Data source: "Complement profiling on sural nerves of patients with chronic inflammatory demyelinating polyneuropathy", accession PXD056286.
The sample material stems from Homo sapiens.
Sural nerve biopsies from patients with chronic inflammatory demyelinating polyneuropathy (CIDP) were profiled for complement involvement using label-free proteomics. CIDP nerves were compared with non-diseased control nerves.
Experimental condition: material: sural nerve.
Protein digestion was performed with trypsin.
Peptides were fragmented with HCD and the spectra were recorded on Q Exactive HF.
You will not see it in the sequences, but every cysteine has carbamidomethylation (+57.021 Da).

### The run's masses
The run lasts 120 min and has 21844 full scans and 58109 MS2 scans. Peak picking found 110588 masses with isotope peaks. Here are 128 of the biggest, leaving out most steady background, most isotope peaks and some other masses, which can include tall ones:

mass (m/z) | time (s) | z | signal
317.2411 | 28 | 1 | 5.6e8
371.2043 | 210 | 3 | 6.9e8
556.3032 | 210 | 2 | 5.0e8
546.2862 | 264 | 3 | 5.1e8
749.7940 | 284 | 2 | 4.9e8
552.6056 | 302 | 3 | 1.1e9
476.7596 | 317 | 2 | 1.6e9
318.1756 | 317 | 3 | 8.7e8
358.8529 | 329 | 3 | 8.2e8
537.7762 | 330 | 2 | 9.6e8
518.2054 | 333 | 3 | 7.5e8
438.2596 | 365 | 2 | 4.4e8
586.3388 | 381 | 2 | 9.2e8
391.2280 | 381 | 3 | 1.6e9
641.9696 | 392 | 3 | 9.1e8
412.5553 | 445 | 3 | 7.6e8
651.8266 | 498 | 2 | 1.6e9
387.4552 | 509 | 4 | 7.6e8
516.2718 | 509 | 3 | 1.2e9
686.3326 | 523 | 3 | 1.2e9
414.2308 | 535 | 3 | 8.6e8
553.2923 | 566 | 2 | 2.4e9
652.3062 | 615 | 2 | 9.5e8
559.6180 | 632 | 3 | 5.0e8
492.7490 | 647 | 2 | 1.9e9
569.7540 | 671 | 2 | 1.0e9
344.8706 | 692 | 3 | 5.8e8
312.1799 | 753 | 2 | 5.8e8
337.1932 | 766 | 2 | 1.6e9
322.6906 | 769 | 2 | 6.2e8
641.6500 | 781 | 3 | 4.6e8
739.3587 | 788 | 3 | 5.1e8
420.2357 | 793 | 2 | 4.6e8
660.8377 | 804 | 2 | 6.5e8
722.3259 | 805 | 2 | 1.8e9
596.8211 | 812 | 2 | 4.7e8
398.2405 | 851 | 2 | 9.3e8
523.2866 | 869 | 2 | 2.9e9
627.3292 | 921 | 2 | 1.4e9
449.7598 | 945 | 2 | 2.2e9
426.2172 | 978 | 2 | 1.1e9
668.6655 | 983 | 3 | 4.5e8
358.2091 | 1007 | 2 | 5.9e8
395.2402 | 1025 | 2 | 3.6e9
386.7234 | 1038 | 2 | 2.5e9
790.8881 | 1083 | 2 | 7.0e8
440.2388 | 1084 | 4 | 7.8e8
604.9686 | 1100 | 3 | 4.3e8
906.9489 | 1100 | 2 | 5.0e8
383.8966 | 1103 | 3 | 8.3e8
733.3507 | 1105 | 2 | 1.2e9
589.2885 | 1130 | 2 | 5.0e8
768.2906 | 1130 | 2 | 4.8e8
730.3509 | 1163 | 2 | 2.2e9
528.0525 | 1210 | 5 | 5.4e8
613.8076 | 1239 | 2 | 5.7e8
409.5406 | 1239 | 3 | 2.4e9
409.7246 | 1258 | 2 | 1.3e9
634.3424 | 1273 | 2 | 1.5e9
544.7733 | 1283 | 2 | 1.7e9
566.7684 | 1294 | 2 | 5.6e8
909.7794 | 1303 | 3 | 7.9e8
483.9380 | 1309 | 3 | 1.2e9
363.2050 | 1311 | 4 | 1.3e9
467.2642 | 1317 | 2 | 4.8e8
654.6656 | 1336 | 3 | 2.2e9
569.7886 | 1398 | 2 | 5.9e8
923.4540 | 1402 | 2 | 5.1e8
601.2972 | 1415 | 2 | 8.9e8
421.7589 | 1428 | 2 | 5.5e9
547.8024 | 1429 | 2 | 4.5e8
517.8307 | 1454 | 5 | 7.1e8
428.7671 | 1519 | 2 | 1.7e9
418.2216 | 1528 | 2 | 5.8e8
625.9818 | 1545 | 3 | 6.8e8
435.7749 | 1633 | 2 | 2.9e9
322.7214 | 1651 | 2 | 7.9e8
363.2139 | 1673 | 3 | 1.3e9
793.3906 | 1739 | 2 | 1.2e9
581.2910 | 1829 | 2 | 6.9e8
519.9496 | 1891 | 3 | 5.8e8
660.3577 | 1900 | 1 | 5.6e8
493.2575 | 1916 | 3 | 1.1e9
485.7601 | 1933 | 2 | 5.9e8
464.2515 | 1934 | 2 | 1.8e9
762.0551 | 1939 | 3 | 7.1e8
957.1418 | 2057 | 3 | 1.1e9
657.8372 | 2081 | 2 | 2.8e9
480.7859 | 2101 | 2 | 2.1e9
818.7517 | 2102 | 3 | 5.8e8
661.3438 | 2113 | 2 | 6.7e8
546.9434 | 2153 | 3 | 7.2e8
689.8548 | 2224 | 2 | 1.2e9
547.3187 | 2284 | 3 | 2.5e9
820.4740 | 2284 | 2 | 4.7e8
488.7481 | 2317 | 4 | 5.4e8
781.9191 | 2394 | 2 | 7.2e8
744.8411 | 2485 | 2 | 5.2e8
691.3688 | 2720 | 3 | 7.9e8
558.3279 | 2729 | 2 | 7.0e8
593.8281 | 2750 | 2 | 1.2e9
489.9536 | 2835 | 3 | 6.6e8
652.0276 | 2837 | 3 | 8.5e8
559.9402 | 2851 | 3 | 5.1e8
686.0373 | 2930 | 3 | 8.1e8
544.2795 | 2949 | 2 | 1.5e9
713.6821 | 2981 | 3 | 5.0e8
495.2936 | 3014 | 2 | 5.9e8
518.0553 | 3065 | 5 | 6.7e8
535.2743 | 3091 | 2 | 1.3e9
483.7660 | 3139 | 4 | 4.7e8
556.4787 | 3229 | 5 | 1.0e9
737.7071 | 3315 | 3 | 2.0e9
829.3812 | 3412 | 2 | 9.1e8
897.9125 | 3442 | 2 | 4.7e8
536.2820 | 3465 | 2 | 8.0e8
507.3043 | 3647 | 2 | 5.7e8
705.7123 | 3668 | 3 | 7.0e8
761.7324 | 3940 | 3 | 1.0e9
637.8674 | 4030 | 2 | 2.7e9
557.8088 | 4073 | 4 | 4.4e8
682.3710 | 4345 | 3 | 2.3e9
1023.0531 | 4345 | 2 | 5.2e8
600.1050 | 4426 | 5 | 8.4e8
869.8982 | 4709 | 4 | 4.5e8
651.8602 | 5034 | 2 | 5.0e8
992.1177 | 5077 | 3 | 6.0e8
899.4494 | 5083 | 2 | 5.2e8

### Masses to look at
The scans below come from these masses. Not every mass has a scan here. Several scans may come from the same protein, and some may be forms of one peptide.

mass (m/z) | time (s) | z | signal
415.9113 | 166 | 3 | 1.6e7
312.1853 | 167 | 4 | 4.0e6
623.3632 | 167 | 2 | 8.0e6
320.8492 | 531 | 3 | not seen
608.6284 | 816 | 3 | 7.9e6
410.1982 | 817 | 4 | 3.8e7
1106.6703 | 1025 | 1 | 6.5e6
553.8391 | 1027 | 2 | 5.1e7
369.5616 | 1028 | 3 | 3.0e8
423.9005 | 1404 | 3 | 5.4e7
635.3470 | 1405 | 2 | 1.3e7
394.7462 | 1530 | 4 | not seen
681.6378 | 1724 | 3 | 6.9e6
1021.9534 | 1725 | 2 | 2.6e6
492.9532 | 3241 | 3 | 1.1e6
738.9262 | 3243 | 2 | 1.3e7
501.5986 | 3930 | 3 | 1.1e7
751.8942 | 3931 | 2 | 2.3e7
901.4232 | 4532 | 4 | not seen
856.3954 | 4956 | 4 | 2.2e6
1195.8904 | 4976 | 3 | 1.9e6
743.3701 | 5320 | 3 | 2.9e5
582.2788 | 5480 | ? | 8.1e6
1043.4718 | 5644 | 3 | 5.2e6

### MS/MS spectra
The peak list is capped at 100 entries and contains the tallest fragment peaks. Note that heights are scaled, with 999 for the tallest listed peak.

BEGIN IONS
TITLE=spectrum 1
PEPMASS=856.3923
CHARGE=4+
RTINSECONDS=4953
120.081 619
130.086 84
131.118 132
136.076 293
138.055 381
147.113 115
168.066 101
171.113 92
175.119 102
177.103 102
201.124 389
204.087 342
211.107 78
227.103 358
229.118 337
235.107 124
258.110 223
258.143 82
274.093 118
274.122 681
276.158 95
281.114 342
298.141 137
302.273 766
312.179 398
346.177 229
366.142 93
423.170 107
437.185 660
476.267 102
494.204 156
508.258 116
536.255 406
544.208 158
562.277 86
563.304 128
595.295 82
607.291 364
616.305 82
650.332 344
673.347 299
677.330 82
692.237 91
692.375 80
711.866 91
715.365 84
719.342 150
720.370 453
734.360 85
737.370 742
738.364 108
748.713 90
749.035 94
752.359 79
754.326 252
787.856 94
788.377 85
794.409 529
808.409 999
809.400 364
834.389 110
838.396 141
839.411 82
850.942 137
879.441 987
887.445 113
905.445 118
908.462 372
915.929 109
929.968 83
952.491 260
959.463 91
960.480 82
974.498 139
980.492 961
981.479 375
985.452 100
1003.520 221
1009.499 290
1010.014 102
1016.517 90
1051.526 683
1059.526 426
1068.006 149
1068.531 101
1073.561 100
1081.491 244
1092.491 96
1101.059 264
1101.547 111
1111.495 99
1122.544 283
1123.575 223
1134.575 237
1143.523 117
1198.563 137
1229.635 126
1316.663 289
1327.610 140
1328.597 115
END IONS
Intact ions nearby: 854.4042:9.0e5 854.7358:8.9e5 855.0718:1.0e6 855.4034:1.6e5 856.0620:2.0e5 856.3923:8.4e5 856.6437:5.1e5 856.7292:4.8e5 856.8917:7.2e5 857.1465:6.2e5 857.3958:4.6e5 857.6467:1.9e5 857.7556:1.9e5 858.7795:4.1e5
Ranked matches:
  EVVTSEDGSDCPEAMDLGTLSGIGTLDGFR[Deamidated]HR [40%]
  something unlisted [60%]
Source protein: Fibrinogen alpha chain (FGA, P02671), if the peptide is right
Annotation: [(175.119, "y1"), (312.179, "y2"), (673.347, "y5"), (788.377, "y6"), (1059.526, "y9"), (1229.635, "y11"), (1316.663, "y12"), (715.365, "y13++"), (794.409, "y15++"), (850.942, "y16++"), (908.462, "y17++"), (1009.499, "y19++"), (1122.544, "y21++"), (748.713, "y21+++"), (229.118, "b2"), (650.332, "y12-NH3++"), (211.107, "b2-H2O"), (201.124, "a2"), (258.143, "int LSG"), (298.141, "int PEA"), (120.081, "imm F")]

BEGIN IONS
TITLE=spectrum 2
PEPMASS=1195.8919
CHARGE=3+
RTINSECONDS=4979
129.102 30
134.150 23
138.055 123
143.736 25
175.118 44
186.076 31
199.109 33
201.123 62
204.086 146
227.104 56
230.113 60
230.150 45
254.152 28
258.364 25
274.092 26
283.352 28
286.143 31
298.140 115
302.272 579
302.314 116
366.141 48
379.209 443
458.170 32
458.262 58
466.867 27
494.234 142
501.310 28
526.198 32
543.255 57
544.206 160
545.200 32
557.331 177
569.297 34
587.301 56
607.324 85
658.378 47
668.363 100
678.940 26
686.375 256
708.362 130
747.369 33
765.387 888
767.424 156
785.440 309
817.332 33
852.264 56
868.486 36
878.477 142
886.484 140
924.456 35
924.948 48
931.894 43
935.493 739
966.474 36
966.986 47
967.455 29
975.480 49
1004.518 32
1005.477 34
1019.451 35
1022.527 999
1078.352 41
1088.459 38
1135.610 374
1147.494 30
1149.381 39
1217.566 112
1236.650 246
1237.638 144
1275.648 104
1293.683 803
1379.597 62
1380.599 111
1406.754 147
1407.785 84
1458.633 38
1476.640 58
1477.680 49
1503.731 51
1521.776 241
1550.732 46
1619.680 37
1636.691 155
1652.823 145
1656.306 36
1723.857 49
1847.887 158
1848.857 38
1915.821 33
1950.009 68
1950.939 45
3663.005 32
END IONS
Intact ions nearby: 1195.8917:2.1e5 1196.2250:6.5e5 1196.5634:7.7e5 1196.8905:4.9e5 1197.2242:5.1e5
Ranked matches:
  EVTKEVVTSEDGSDCPEAMDLGTLSGIGTLDGFR [99%]
Source protein: Fibrinogen alpha chain (FGA, P02671)
Annotation: [(175.118, "y1"), (379.209, "y3"), (494.234, "y4"), (607.324, "y5"), (708.362, "y6"), (765.387, "y7"), (878.477, "y8"), (935.493, "y9"), (1022.527, "y10"), (1135.610, "y11"), (1236.650, "y12"), (1293.683, "y13"), (1406.754, "y14"), (1521.776, "y15"), (1652.823, "y16"), (1723.857, "y17"), (975.480, "y19++"), (458.262, "b4"), (587.301, "b5"), (686.375, "b6"), (785.440, "b7"), (886.484, "b8"), (1217.566, "b11"), (1636.691, "b15"), (931.894, "b17++"), (747.369, "y7-H2O"), (1004.518, "y10-H2O"), (1275.648, "y13-H2O"), (966.474, "y19-H2O++"), (966.986, "y19-NH3++"), (569.297, "b5-H2O"), (668.363, "b6-H2O"), (767.424, "b7-H2O"), (868.486, "b8-H2O"), (1458.633, "b14-H2O"), (1619.680, "b15-NH3"), (1915.821, "b18-H2O"), (201.123, "a2"), (658.378, "a6"), (230.150, "int TK"), (298.140, "int PEA"), (458.170, "int CPEA"), (544.206, "int PEAMD")]

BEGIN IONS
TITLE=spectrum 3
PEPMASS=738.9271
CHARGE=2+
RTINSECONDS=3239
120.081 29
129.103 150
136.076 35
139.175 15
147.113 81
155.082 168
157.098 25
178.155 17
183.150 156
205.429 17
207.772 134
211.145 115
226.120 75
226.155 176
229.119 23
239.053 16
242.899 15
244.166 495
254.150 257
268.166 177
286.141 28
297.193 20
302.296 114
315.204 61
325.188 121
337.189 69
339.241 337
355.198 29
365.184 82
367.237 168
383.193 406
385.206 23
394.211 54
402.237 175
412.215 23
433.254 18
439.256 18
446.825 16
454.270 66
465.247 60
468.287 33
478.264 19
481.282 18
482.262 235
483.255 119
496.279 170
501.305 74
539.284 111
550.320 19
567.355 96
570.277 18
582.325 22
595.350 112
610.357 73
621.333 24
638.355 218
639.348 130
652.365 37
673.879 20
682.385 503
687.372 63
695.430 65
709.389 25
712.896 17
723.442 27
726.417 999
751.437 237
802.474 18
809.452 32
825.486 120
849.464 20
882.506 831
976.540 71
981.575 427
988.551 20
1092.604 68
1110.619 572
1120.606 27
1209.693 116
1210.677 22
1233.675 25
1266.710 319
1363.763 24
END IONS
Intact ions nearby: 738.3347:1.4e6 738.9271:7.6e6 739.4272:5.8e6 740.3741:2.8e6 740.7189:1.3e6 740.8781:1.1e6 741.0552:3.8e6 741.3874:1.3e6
Ranked matches:
  IPREVGEHLVSIK [95%]
Source protein: Filamin-B (FLNB, O75369)
Annotation: [(147.113, "y1"), (825.486, "y7"), (882.506, "y8"), (981.575, "y9"), (1110.619, "y10"), (1266.710, "y11"), (1363.763, "y12"), (682.385, "y12++"), (211.145, "b2"), (496.279, "b4"), (595.350, "b5"), (652.365, "b6"), (129.103, "y1-H2O"), (1092.604, "y10-H2O"), (673.879, "y12-NH3++"), (183.150, "a2"), (286.141, "int EVG")]

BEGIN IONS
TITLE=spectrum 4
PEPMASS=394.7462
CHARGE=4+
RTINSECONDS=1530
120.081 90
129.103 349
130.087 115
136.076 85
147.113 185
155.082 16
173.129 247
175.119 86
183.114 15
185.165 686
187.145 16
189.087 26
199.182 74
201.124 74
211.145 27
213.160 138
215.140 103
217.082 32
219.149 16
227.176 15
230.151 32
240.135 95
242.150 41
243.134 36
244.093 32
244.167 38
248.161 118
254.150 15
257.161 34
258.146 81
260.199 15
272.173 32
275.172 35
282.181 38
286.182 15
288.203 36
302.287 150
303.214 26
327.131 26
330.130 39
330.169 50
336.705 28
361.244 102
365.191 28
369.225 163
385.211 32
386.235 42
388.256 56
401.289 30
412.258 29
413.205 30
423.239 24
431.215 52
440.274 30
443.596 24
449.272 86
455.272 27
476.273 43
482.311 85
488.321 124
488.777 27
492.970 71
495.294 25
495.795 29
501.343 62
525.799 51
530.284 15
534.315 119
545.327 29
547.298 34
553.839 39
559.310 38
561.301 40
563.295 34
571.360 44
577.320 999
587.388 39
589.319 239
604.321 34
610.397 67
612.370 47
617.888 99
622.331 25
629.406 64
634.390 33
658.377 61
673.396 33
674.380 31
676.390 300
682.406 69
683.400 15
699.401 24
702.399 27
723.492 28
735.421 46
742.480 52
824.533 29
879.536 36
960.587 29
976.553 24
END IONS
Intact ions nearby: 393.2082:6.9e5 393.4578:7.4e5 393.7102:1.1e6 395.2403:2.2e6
Ranked matches:
  VIEKVQHIQLLQK [99%]
Source protein: Fibrinogen alpha chain (FGA, P02671)
Annotation: [(147.113, "y1"), (275.172, "y2"), (388.256, "y3"), (501.343, "y4"), (629.406, "y5"), (742.480, "y6"), (879.536, "y7"), (440.274, "y7++"), (553.839, "y9++"), (617.888, "y10++"), (412.258, "y10+++"), (682.406, "y11++"), (455.272, "y11+++"), (492.970, "y12+++"), (213.160, "b2"), (129.103, "y1-H2O"), (130.087, "y1-NH3"), (257.161, "y2-H2O"), (258.146, "y2-NH3"), (612.370, "y5-NH3"), (495.795, "y8-NH3++"), (545.327, "y9-NH3++"), (673.396, "y11-H2O++"), (185.165, "a2"), (365.191, "int VQH")]
Likely interfering peptide: LVTDLTK, 2+, precursor 395.24. Ions: y2 248.161, y3 361.244, y4 476.273, y5 577.320, y6 676.390

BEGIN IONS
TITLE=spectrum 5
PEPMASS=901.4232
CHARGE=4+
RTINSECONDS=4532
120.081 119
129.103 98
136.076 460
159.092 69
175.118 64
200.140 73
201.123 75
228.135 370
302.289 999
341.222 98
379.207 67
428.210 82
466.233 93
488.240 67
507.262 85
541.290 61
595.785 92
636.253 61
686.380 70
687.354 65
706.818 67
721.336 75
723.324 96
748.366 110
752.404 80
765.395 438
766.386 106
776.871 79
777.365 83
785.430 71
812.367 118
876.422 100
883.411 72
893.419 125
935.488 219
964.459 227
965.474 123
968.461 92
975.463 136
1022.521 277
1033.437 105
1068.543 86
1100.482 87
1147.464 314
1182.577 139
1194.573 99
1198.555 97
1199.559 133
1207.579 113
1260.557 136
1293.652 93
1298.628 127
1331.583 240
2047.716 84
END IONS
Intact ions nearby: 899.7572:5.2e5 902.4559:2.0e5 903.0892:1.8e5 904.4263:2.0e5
Ranked matches:
  EVTKEVVTSEDGSDCPEAM[Oxidation]DLGTLSGIGTLDGFR selected as M+1 [40%]
  EVTKEVVTSEDGSDCP[Oxidation]EAMDLGTLSGIGTLDGFR selected as M+1 [20%]
  something unlisted [40%]
The site of the modification is ambiguous.
Source protein: Fibrinogen alpha chain (FGA, P02671), if the peptide is right
Annotation for the first candidate: [(175.118, "y1"), (379.207, "y3"), (765.395, "y7"), (935.488, "y9"), (1022.521, "y10"), (686.380, "b6"), (785.430, "b7"), (748.366, "y7-NH3"), (752.404, "y15-H2O++"), (1199.559, "b11-H2O"), (201.123, "a2"), (228.135, "int GIG"), (120.081, "imm F")]

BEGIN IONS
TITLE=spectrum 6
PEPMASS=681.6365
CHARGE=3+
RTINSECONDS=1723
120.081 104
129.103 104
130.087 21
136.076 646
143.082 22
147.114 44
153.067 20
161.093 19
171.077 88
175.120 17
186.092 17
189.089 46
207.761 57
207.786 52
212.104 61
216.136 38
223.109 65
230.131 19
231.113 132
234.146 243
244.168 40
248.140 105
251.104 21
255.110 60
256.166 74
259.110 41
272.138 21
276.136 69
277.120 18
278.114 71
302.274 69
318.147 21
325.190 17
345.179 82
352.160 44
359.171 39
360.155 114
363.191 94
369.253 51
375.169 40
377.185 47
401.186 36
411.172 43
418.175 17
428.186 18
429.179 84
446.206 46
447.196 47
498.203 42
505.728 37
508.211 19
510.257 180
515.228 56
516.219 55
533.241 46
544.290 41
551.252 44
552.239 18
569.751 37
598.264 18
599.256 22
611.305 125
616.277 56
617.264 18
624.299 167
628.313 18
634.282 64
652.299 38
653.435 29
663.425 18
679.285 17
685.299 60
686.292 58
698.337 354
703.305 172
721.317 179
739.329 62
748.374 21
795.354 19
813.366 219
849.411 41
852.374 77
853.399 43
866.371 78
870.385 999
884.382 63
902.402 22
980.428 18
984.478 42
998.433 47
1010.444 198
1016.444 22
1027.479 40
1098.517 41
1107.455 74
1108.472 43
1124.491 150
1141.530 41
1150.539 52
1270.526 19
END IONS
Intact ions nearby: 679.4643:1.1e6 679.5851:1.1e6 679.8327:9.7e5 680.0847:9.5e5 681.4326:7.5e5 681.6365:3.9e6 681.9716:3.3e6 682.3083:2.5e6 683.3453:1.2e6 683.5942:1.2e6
Ranked matches:
  QFTSSTSYNR[Deamidated]GDSTFESK [90%]
Source protein: Fibrinogen alpha chain (FGA, P02671)
Annotation: [(147.114, "y1"), (234.146, "y2"), (363.191, "y3"), (510.257, "y4"), (611.305, "y5"), (698.337, "y6"), (813.366, "y7"), (870.385, "y8"), (1027.479, "y9"), (1141.530, "y10"), (884.382, "y16++"), (276.136, "b2"), (377.185, "b3"), (551.252, "b5"), (652.299, "b6"), (739.329, "b7"), (902.402, "b8"), (1016.444, "b9"), (129.103, "y1-H2O"), (130.087, "y1-NH3"), (216.136, "y2-H2O"), (345.179, "y3-H2O"), (795.354, "y7-H2O"), (852.374, "y8-H2O"), (1010.444, "y9-NH3"), (505.728, "y9-NH3++"), (1124.491, "y10-NH3"), (259.110, "b2-NH3"), (359.171, "b3-H2O"), (360.155, "b3-NH3"), (446.206, "b4-H2O"), (447.196, "b4-NH3"), (533.241, "b5-H2O"), (634.282, "b6-H2O"), (721.317, "b7-H2O"), (998.433, "b9-H2O"), (248.140, "a2"), (624.299, "a6"), (161.093, "int TS-CO"), (171.077, "int TS-H2O"), (189.089, "int TS"), (223.109, "int SY-CO"), (251.104, "int SY"), (272.138, "int NR[Deamidated]"), (277.120, "int FE"), (278.114, "int YN"), (120.081, "imm F"), (136.076, "imm Y")]

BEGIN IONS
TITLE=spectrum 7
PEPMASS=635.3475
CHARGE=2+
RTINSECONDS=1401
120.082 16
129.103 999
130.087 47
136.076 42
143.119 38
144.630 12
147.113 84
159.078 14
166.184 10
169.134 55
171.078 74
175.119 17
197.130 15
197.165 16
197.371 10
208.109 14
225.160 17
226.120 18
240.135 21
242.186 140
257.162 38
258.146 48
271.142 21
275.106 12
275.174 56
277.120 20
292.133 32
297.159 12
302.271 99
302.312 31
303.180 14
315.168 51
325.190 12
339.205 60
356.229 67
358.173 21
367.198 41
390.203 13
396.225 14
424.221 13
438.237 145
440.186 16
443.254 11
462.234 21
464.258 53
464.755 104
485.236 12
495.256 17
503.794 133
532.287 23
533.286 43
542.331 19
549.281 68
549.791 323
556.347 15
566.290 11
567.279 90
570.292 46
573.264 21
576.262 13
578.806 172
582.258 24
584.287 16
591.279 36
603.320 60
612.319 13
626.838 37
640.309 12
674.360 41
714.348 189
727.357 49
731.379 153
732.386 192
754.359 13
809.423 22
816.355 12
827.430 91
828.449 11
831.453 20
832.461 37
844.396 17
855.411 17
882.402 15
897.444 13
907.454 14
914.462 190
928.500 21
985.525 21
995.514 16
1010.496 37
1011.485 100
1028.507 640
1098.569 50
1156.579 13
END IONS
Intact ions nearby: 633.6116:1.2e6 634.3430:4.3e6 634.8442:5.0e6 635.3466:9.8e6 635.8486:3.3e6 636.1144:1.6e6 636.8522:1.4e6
Ranked matches:
  LKNSLFEYQK [99%]
Source protein: Fibrinogen alpha chain (FGA, P02671)
Annotation: [(147.113, "y1"), (275.174, "y2"), (438.237, "y3"), (567.279, "y4"), (714.348, "y5"), (827.430, "y6"), (914.462, "y7"), (1028.507, "y8"), (578.806, "y9++"), (242.186, "b2"), (356.229, "b3"), (556.347, "b5"), (832.461, "b7"), (995.514, "b8"), (129.103, "y1-H2O"), (130.087, "y1-NH3"), (257.162, "y2-H2O"), (258.146, "y2-NH3"), (809.423, "y6-H2O"), (897.444, "y7-NH3"), (1010.496, "y8-H2O"), (1011.485, "y8-NH3"), (570.292, "y9-NH3++"), (225.160, "b2-NH3"), (339.205, "b3-NH3"), (626.838, "parent-NH3++"), (277.120, "int FE"), (297.159, "int NSL-H2O"), (315.168, "int NSL"), (390.203, "int LFE"), (440.186, "int FEY"), (462.234, "int NSLF"), (120.082, "imm F"), (136.076, "imm Y")]

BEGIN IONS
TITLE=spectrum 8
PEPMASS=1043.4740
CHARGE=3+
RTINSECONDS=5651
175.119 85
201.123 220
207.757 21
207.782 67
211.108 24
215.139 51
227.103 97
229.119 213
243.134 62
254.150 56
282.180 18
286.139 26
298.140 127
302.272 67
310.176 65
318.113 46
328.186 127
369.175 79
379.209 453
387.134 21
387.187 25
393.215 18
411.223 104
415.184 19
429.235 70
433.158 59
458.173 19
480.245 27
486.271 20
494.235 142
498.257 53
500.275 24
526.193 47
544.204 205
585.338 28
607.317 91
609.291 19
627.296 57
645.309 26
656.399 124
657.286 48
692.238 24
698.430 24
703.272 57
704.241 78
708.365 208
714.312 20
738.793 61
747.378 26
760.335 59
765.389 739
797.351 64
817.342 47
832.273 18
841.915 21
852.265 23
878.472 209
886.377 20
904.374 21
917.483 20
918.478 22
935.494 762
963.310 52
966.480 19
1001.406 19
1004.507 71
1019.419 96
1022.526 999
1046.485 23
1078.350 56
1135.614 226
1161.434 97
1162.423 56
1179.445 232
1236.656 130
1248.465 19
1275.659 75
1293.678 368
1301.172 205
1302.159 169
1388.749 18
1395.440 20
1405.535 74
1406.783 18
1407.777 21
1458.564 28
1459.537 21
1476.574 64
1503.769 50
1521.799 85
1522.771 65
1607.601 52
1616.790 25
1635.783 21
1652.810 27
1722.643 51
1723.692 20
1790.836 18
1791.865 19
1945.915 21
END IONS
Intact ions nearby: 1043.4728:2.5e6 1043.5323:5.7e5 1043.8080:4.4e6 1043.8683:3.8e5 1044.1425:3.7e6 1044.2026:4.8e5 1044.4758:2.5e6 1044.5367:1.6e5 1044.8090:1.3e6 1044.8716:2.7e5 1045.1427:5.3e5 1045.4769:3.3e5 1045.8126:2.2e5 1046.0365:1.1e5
Against scan 2, the neutral mass is about 457.25 Da lighter. The peaks in common include scan 2's y8, y9, y10, y11, y12, y13, y15 and y16. Moved by the same mass: scan 2's b6 to 229.119 (b2 here), b7 to 328.186 (b3 here), b8 to 429.235 (b4 here), b15 to 1179.445 (b11 here).
Ranked matches:
  EVVTSEDGSDCPEAMDLGTLSGIGTLDGFR [99%]
Source protein: Fibrinogen alpha chain (FGA, P02671)
Annotation: [(175.119, "y1"), (379.209, "y3"), (494.235, "y4"), (607.317, "y5"), (708.365, "y6"), (765.389, "y7"), (878.472, "y8"), (935.494, "y9"), (1022.526, "y10"), (1135.614, "y11"), (1236.656, "y12"), (1293.678, "y13"), (1521.799, "y15"), (1652.810, "y16"), (229.119, "b2"), (328.186, "b3"), (429.235, "b4"), (645.309, "b6"), (760.335, "b7"), (1019.419, "b10"), (1179.445, "b11"), (1405.535, "b13"), (1476.574, "b14"), (1607.601, "b15"), (1722.643, "b16"), (747.378, "y7-H2O"), (917.483, "y9-H2O"), (918.478, "y9-NH3"), (1004.507, "y10-H2O"), (1275.659, "y13-H2O"), (1388.749, "y14-H2O"), (1503.769, "y15-H2O"), (1635.783, "y16-NH3"), (966.480, "y19-H2O++"), (1046.485, "y20-H2O++"), (211.108, "b2-H2O"), (310.176, "b3-H2O"), (411.223, "b4-H2O"), (498.257, "b5-H2O"), (627.296, "b6-H2O"), (886.377, "b9-H2O"), (1001.406, "b10-H2O"), (1161.434, "b11-H2O"), (1458.564, "b14-H2O"), (201.123, "a2"), (215.139, "int TL"), (227.103, "int PE"), (286.139, "int DLG"), (298.140, "int PEA"), (318.113, "int AMD"), (387.134, "int CPE"), (387.187, "int DLGT"), (433.158, "int TSED"), (458.173, "int CPEA"), (544.204, "int PEAMD"), (657.286, "int PEAMDL")]

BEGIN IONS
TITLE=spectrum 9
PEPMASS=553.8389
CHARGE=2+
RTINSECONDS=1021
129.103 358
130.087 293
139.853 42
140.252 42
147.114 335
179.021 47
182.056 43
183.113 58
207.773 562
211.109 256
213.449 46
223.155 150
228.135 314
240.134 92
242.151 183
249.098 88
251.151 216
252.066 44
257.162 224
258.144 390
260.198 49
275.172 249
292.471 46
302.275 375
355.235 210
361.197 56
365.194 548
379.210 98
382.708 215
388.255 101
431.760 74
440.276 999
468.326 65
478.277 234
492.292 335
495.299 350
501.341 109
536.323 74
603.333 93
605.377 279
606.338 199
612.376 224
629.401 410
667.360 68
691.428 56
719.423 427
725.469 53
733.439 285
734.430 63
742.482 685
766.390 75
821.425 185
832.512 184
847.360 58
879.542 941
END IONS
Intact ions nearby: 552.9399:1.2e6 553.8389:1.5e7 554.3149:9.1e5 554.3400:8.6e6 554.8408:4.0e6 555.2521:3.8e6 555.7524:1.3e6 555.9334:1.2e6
Relative to scan 4, the neutral mass is about 469.29 Da lighter. Recurring here: that scan's y1, y2, y3, y4, y5, y6, y7 and y7++.
Ranked matches:
  VQHIQLLQK [99%]
Source protein: Fibrinogen alpha chain (FGA, P02671)
Annotation: [(147.114, "y1"), (275.172, "y2"), (388.255, "y3"), (501.341, "y4"), (629.401, "y5"), (742.482, "y6"), (879.542, "y7"), (440.276, "y7++"), (228.135, "b2"), (365.194, "b3"), (478.277, "b4"), (606.338, "b5"), (719.423, "b6"), (832.512, "b7"), (129.103, "y1-H2O"), (130.087, "y1-NH3"), (257.162, "y2-H2O"), (258.144, "y2-NH3"), (612.376, "y5-NH3"), (431.760, "y7-NH3++"), (211.109, "b2-NH3"), (691.428, "a6"), (223.155, "int HI-CO"), (242.151, "int IQ"), (251.151, "int HI"), (355.235, "int IQL"), (379.210, "int QHI"), (492.292, "int HIQL")]

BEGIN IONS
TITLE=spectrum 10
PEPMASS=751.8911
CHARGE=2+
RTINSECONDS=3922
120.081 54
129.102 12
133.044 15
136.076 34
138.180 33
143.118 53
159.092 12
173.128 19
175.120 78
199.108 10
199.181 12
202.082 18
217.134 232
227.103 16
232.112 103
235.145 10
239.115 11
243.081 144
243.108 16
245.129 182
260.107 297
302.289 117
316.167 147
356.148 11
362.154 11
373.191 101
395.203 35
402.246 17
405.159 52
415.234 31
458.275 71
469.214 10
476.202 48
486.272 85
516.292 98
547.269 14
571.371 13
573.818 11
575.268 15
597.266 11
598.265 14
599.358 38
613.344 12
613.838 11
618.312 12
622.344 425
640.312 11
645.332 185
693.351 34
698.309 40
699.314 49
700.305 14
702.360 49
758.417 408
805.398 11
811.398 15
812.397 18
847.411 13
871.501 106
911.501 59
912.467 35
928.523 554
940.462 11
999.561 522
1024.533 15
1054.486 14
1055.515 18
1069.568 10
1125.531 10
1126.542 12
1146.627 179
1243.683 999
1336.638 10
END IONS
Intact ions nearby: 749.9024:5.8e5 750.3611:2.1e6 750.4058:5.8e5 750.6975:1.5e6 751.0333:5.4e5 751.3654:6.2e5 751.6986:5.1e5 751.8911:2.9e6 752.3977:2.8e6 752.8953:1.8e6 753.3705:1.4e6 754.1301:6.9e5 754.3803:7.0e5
Ranked matches:
  VCPFAGILENGAVR [99%]
Source protein: Beta-2-glycoprotein 1 (APOH, P02749)
Annotation: [(175.120, "y1"), (402.246, "y4"), (516.292, "y5"), (645.332, "y6"), (758.417, "y7"), (871.501, "y8"), (928.523, "y9"), (999.561, "y10"), (1146.627, "y11"), (573.818, "y11++"), (1243.683, "y12"), (622.344, "y12++"), (702.360, "y13++"), (260.107, "b2"), (575.268, "b5"), (911.501, "y9-NH3"), (613.344, "y12-H2O++"), (613.838, "y12-NH3++"), (693.351, "y13-H2O++"), (232.112, "a2"), (547.269, "a5"), (217.134, "int PF-CO"), (243.108, "int NGA"), (245.129, "int PF"), (316.167, "int PFA"), (405.159, "int CPF"), (486.272, "int PFAGI"), (599.358, "int PFAGIL"), (120.081, "imm F"), (133.044, "imm C(cam)")]
Likely interfering peptide: SNTSPEELGPLANQLTSDYGR, 3+, precursor 750.36. Ions: b2 202.082, y3 395.203, y5 597.266, y6 698.309, y7 811.398

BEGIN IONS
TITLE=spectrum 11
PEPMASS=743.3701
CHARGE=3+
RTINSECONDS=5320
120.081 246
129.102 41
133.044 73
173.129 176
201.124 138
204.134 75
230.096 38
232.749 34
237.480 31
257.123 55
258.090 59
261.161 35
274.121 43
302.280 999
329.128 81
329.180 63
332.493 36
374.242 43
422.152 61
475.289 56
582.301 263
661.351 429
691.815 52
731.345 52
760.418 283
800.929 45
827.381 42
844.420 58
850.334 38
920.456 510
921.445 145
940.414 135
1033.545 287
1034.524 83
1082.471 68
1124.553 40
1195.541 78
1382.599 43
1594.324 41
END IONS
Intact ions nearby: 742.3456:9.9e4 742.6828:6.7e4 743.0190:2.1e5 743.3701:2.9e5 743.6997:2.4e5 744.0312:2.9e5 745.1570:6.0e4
Ranked matches:
  SIQQGFCFNILCVGETGIGK [99%]
Source protein: Septin-10 (SEPTIN10, Q9P0V9)
Annotation: [(204.134, "y2"), (374.242, "y4"), (475.289, "y5"), (661.351, "y7"), (760.418, "y8"), (920.456, "y9"), (1033.545, "y10"), (201.124, "b2"), (329.180, "b3"), (1082.471, "b9"), (1195.541, "b10"), (129.102, "y1-H2O"), (173.129, "a2"), (257.123, "int QQ"), (274.121, "int LC"), (422.152, "int CFN"), (120.081, "imm F"), (133.044, "imm C(cam)")]

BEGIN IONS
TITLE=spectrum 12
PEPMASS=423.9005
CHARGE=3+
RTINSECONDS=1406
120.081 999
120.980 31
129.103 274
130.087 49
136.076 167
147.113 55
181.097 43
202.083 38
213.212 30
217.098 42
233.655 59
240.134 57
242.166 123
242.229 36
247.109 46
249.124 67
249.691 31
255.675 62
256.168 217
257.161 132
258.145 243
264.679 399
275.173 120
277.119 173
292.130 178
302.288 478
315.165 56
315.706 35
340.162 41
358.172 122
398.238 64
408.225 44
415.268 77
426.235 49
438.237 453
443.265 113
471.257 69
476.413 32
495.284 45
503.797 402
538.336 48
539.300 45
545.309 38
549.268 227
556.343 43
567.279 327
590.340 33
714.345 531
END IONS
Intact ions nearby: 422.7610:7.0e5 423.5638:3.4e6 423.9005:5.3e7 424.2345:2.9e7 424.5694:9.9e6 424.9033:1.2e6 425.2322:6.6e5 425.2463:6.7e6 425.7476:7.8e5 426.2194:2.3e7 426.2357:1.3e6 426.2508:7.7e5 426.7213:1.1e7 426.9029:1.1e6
Same neutral mass as scan 7, at another charge and at about the same time. The peaks in common include scan 7's b5, y1, y2, y3, y4 and y5.
Ranked matches:
  LKNSLFEYQK [99%]
Source protein: Fibrinogen alpha chain (FGA, P02671)
Annotation: [(147.113, "y1"), (275.173, "y2"), (438.237, "y3"), (567.279, "y4"), (714.345, "y5"), (443.265, "b4"), (556.343, "b5"), (129.103, "y1-H2O"), (130.087, "y1-NH3"), (257.161, "y2-H2O"), (258.145, "y2-NH3"), (549.268, "y4-H2O"), (426.235, "b4-NH3"), (538.336, "b5-H2O"), (408.225, "b7-NH3++"), (415.268, "a4"), (202.083, "int NS"), (249.124, "int FE-CO"), (277.119, "int FE"), (292.130, "int YQ"), (315.165, "int NSL"), (120.081, "imm F"), (136.076, "imm Y")]

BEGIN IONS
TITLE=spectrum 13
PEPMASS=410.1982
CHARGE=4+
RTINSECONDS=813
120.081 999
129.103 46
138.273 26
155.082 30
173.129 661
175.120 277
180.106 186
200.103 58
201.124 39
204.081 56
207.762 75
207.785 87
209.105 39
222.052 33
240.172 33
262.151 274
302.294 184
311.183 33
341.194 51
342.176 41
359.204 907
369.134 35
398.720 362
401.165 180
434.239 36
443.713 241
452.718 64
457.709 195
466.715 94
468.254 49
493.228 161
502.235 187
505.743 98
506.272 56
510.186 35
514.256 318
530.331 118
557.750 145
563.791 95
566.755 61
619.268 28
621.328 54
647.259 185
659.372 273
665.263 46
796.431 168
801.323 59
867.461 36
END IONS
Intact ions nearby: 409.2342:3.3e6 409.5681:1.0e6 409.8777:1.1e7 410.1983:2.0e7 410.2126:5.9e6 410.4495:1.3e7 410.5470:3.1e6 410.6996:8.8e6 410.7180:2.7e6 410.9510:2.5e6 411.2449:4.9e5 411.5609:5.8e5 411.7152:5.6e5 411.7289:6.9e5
Ranked matches:
  ESSSHHPGIAEFPSR [99%]
Source protein: Fibrinogen alpha chain (FGA, P02671)
Annotation: [(175.120, "y1"), (262.151, "y2"), (359.204, "y3"), (180.106, "y3++"), (506.272, "y4"), (665.263, "b6"), (466.715, "b9++"), (502.235, "b10++"), (566.755, "b11++"), (341.194, "y3-H2O"), (342.176, "y3-NH3"), (647.259, "b6-H2O"), (801.323, "b8-H2O"), (401.165, "b8-H2O++"), (457.709, "b9-H2O++"), (493.228, "b10-H2O++"), (557.750, "b11-H2O++"), (155.082, "int PG"), (120.081, "imm F")]

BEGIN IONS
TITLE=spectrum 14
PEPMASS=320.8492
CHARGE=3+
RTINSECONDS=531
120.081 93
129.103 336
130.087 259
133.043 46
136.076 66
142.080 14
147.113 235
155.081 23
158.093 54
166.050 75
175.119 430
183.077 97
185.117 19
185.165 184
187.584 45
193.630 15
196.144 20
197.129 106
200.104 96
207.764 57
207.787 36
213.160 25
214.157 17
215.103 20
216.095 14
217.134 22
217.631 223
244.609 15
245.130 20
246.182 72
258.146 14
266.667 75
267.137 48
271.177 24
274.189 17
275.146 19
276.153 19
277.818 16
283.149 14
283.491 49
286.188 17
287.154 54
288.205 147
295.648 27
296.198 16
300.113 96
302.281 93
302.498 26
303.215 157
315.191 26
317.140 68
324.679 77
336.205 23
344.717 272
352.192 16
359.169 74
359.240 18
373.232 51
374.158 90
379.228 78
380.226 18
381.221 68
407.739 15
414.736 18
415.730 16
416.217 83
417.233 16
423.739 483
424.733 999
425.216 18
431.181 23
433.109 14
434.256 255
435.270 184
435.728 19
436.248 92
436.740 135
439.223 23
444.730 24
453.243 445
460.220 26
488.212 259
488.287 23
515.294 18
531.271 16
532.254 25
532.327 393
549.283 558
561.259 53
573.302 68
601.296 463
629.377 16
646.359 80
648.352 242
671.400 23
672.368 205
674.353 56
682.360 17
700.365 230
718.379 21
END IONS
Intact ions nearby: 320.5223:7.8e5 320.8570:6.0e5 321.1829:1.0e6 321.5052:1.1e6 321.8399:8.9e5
Ranked matches:
  AQLVDMKR [99%]
Source protein: Fibrinogen alpha chain (FGA, P02671)
Annotation: [(175.119, "y1"), (303.215, "y2"), (434.256, "y3"), (217.631, "y3++"), (549.283, "y4"), (275.146, "y4++"), (648.352, "y5"), (324.679, "y5++"), (381.221, "y6++"), (200.104, "b2"), (158.093, "y1-NH3"), (286.188, "y2-NH3"), (417.233, "y3-NH3"), (531.271, "y4-H2O"), (532.254, "y4-NH3"), (436.248, "y7-H2O++"), (436.740, "y7-NH3++"), (183.077, "b2-NH3")]

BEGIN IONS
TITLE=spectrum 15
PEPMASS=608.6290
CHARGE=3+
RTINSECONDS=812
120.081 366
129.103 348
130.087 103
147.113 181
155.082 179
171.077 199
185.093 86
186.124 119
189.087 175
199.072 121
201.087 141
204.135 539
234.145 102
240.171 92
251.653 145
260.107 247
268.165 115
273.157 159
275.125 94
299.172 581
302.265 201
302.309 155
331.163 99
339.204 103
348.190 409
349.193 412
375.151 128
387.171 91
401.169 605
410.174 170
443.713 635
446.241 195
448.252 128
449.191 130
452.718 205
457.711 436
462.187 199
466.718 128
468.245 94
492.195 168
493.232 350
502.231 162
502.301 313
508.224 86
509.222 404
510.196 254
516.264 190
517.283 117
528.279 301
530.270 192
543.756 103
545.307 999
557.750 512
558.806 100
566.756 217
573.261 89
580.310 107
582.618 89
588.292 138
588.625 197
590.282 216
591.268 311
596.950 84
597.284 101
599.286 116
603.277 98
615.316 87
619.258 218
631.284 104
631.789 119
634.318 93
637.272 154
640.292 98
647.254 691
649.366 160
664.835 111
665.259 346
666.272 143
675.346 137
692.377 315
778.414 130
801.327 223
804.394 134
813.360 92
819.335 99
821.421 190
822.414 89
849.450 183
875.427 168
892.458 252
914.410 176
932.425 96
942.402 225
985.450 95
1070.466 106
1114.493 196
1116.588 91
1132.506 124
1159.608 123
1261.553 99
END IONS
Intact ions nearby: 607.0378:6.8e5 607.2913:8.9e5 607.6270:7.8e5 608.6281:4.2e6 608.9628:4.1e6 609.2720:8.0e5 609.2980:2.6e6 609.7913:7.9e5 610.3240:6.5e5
Compared with scan 13, this peptide measures about 186.10 Da heavier. Recurring here: that scan's b6, b9++, b10++ and b11++. Moved by the same mass, divided by the ion's charge: that scan's y2 to 448.252 (y4 here), y3 to 545.307 (y5 here), y3++ to 273.157 (y5++ here), y4 to 692.377 (y6 here).
Ranked matches:
  ESSSHHPGIAEFPSR[Deamidated]GK [90%]
Source protein: Fibrinogen alpha chain (FGA, P02671)
Annotation: [(147.113, "y1"), (204.135, "y2"), (448.252, "y4"), (545.307, "y5"), (273.157, "y5++"), (692.377, "y6"), (821.421, "y7"), (892.458, "y8"), (1159.608, "y11"), (580.310, "y11++"), (804.394, "y15++"), (665.259, "b6"), (819.335, "b8"), (410.174, "b8++"), (932.425, "b9"), (466.718, "b9++"), (502.231, "b10++"), (1132.506, "b11"), (566.756, "b11++"), (640.292, "b12++"), (129.103, "y1-H2O"), (130.087, "y1-NH3"), (186.124, "y2-H2O"), (528.279, "y5-NH3"), (675.346, "y6-NH3"), (875.427, "y8-NH3"), (199.072, "b2-H2O"), (510.196, "b5-H2O"), (647.254, "b6-H2O"), (801.327, "b8-H2O"), (401.169, "b8-H2O++"), (914.410, "b9-H2O"), (457.711, "b9-H2O++"), (985.450, "b10-H2O"), (493.232, "b10-H2O++"), (1114.493, "b11-H2O"), (557.750, "b11-H2O++"), (1261.553, "b12-H2O"), (631.284, "b12-H2O++"), (189.087, "a2"), (637.272, "a6"), (155.082, "int PG"), (185.093, "int PS"), (201.087, "int AE"), (268.165, "int PGI"), (275.125, "int HH"), (339.204, "int PGIA"), (449.191, "int SSHH"), (468.245, "int PGIAE"), (615.316, "int PGIAEF"), (120.081, "imm F"), (631.789, "b12-H2O++ M+1")]

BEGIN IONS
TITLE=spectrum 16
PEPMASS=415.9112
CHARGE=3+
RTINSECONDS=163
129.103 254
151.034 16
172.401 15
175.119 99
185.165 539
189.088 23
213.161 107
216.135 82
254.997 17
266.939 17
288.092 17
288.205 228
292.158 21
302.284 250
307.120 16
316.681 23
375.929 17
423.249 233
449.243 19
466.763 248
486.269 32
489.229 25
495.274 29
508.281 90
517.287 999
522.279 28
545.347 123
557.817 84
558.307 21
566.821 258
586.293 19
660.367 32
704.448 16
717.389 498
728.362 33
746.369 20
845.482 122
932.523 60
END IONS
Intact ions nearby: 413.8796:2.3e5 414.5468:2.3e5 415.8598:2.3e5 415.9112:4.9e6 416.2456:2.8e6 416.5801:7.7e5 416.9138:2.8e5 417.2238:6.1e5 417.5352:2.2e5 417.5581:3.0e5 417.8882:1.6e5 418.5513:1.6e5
Ranked matches:
  LVTSKGDKELR [99%]
Source protein: Fibrinogen alpha chain (FGA, P02671)
Annotation: [(175.119, "y1"), (288.205, "y2"), (545.347, "y4"), (660.367, "y5"), (717.389, "y6"), (845.482, "y7"), (423.249, "y7++"), (932.523, "y8"), (466.763, "y8++"), (517.287, "y9++"), (566.821, "y10++"), (213.161, "b2"), (508.281, "y9-H2O++"), (557.817, "y10-H2O++"), (558.307, "y10-NH3++"), (185.165, "a2"), (189.088, "int TS"), (216.135, "int SK")]

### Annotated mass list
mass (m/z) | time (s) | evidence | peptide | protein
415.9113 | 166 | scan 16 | LVTSKGDKELR | FGA
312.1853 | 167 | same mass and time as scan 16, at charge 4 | LVTSKGDKELR | FGA
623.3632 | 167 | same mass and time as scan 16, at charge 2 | LVTSKGDKELR | FGA
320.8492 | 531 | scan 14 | AQLVDMKR | FGA
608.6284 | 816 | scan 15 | ESSSHHPGIAEFPSR[Deamidated]GK | FGA
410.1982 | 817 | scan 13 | ESSSHHPGIAEFPSR | FGA
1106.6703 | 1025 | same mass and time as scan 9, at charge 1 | VQHIQLLQK | FGA
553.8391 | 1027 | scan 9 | VQHIQLLQK | FGA
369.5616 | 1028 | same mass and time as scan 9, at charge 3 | VQHIQLLQK | FGA
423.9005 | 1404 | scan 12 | LKNSLFEYQK | FGA
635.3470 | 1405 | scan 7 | LKNSLFEYQK | FGA
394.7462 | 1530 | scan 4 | VIEKVQHIQLLQK | FGA
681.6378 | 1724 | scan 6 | QFTSSTSYNR[Deamidated]GDSTFESK | FGA
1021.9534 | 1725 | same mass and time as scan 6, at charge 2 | QFTSSTSYNR[Deamidated]GDSTFESK | FGA
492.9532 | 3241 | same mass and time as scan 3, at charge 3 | IPREVGEHLVSIK | FLNB
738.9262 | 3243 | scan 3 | IPREVGEHLVSIK | FLNB
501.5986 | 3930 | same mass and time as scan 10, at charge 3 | VCPFAGILENGAVR | APOH
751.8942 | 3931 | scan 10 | VCPFAGILENGAVR | APOH
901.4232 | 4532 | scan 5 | EVTKEVVTSEDGSDCPEAM[Oxidation]DLGTLSGIGTLDGFR selected as M+1 (only a guess) | FGA, if the peptide is right
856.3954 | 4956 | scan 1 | EVVTSEDGSDCPEAMDLGTLSGIGTLDGFR[Deamidated]HR (only a guess) | FGA, if the peptide is right
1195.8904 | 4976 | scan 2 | EVTKEVVTSEDGSDCPEAMDLGTLSGIGTLDGFR | FGA
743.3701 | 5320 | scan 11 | SIQQGFCFNILCVGETGIGK | SEPTIN10
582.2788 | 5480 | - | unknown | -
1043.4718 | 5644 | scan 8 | EVVTSEDGSDCPEAMDLGTLSGIGTLDGFR | FGA

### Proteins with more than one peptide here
- Scans 2, 4, 6, 7, 8, 9, 12, 13, 14, 15 and 16: 10 peptides of Fibrinogen alpha chain (FGA, P02671). These scans cover residues 88-97, 145-157, 161-168, 433-443, 477-510, 559-575 and 582-599 of its 866 residues. Scans 1 and 5 may belong here too.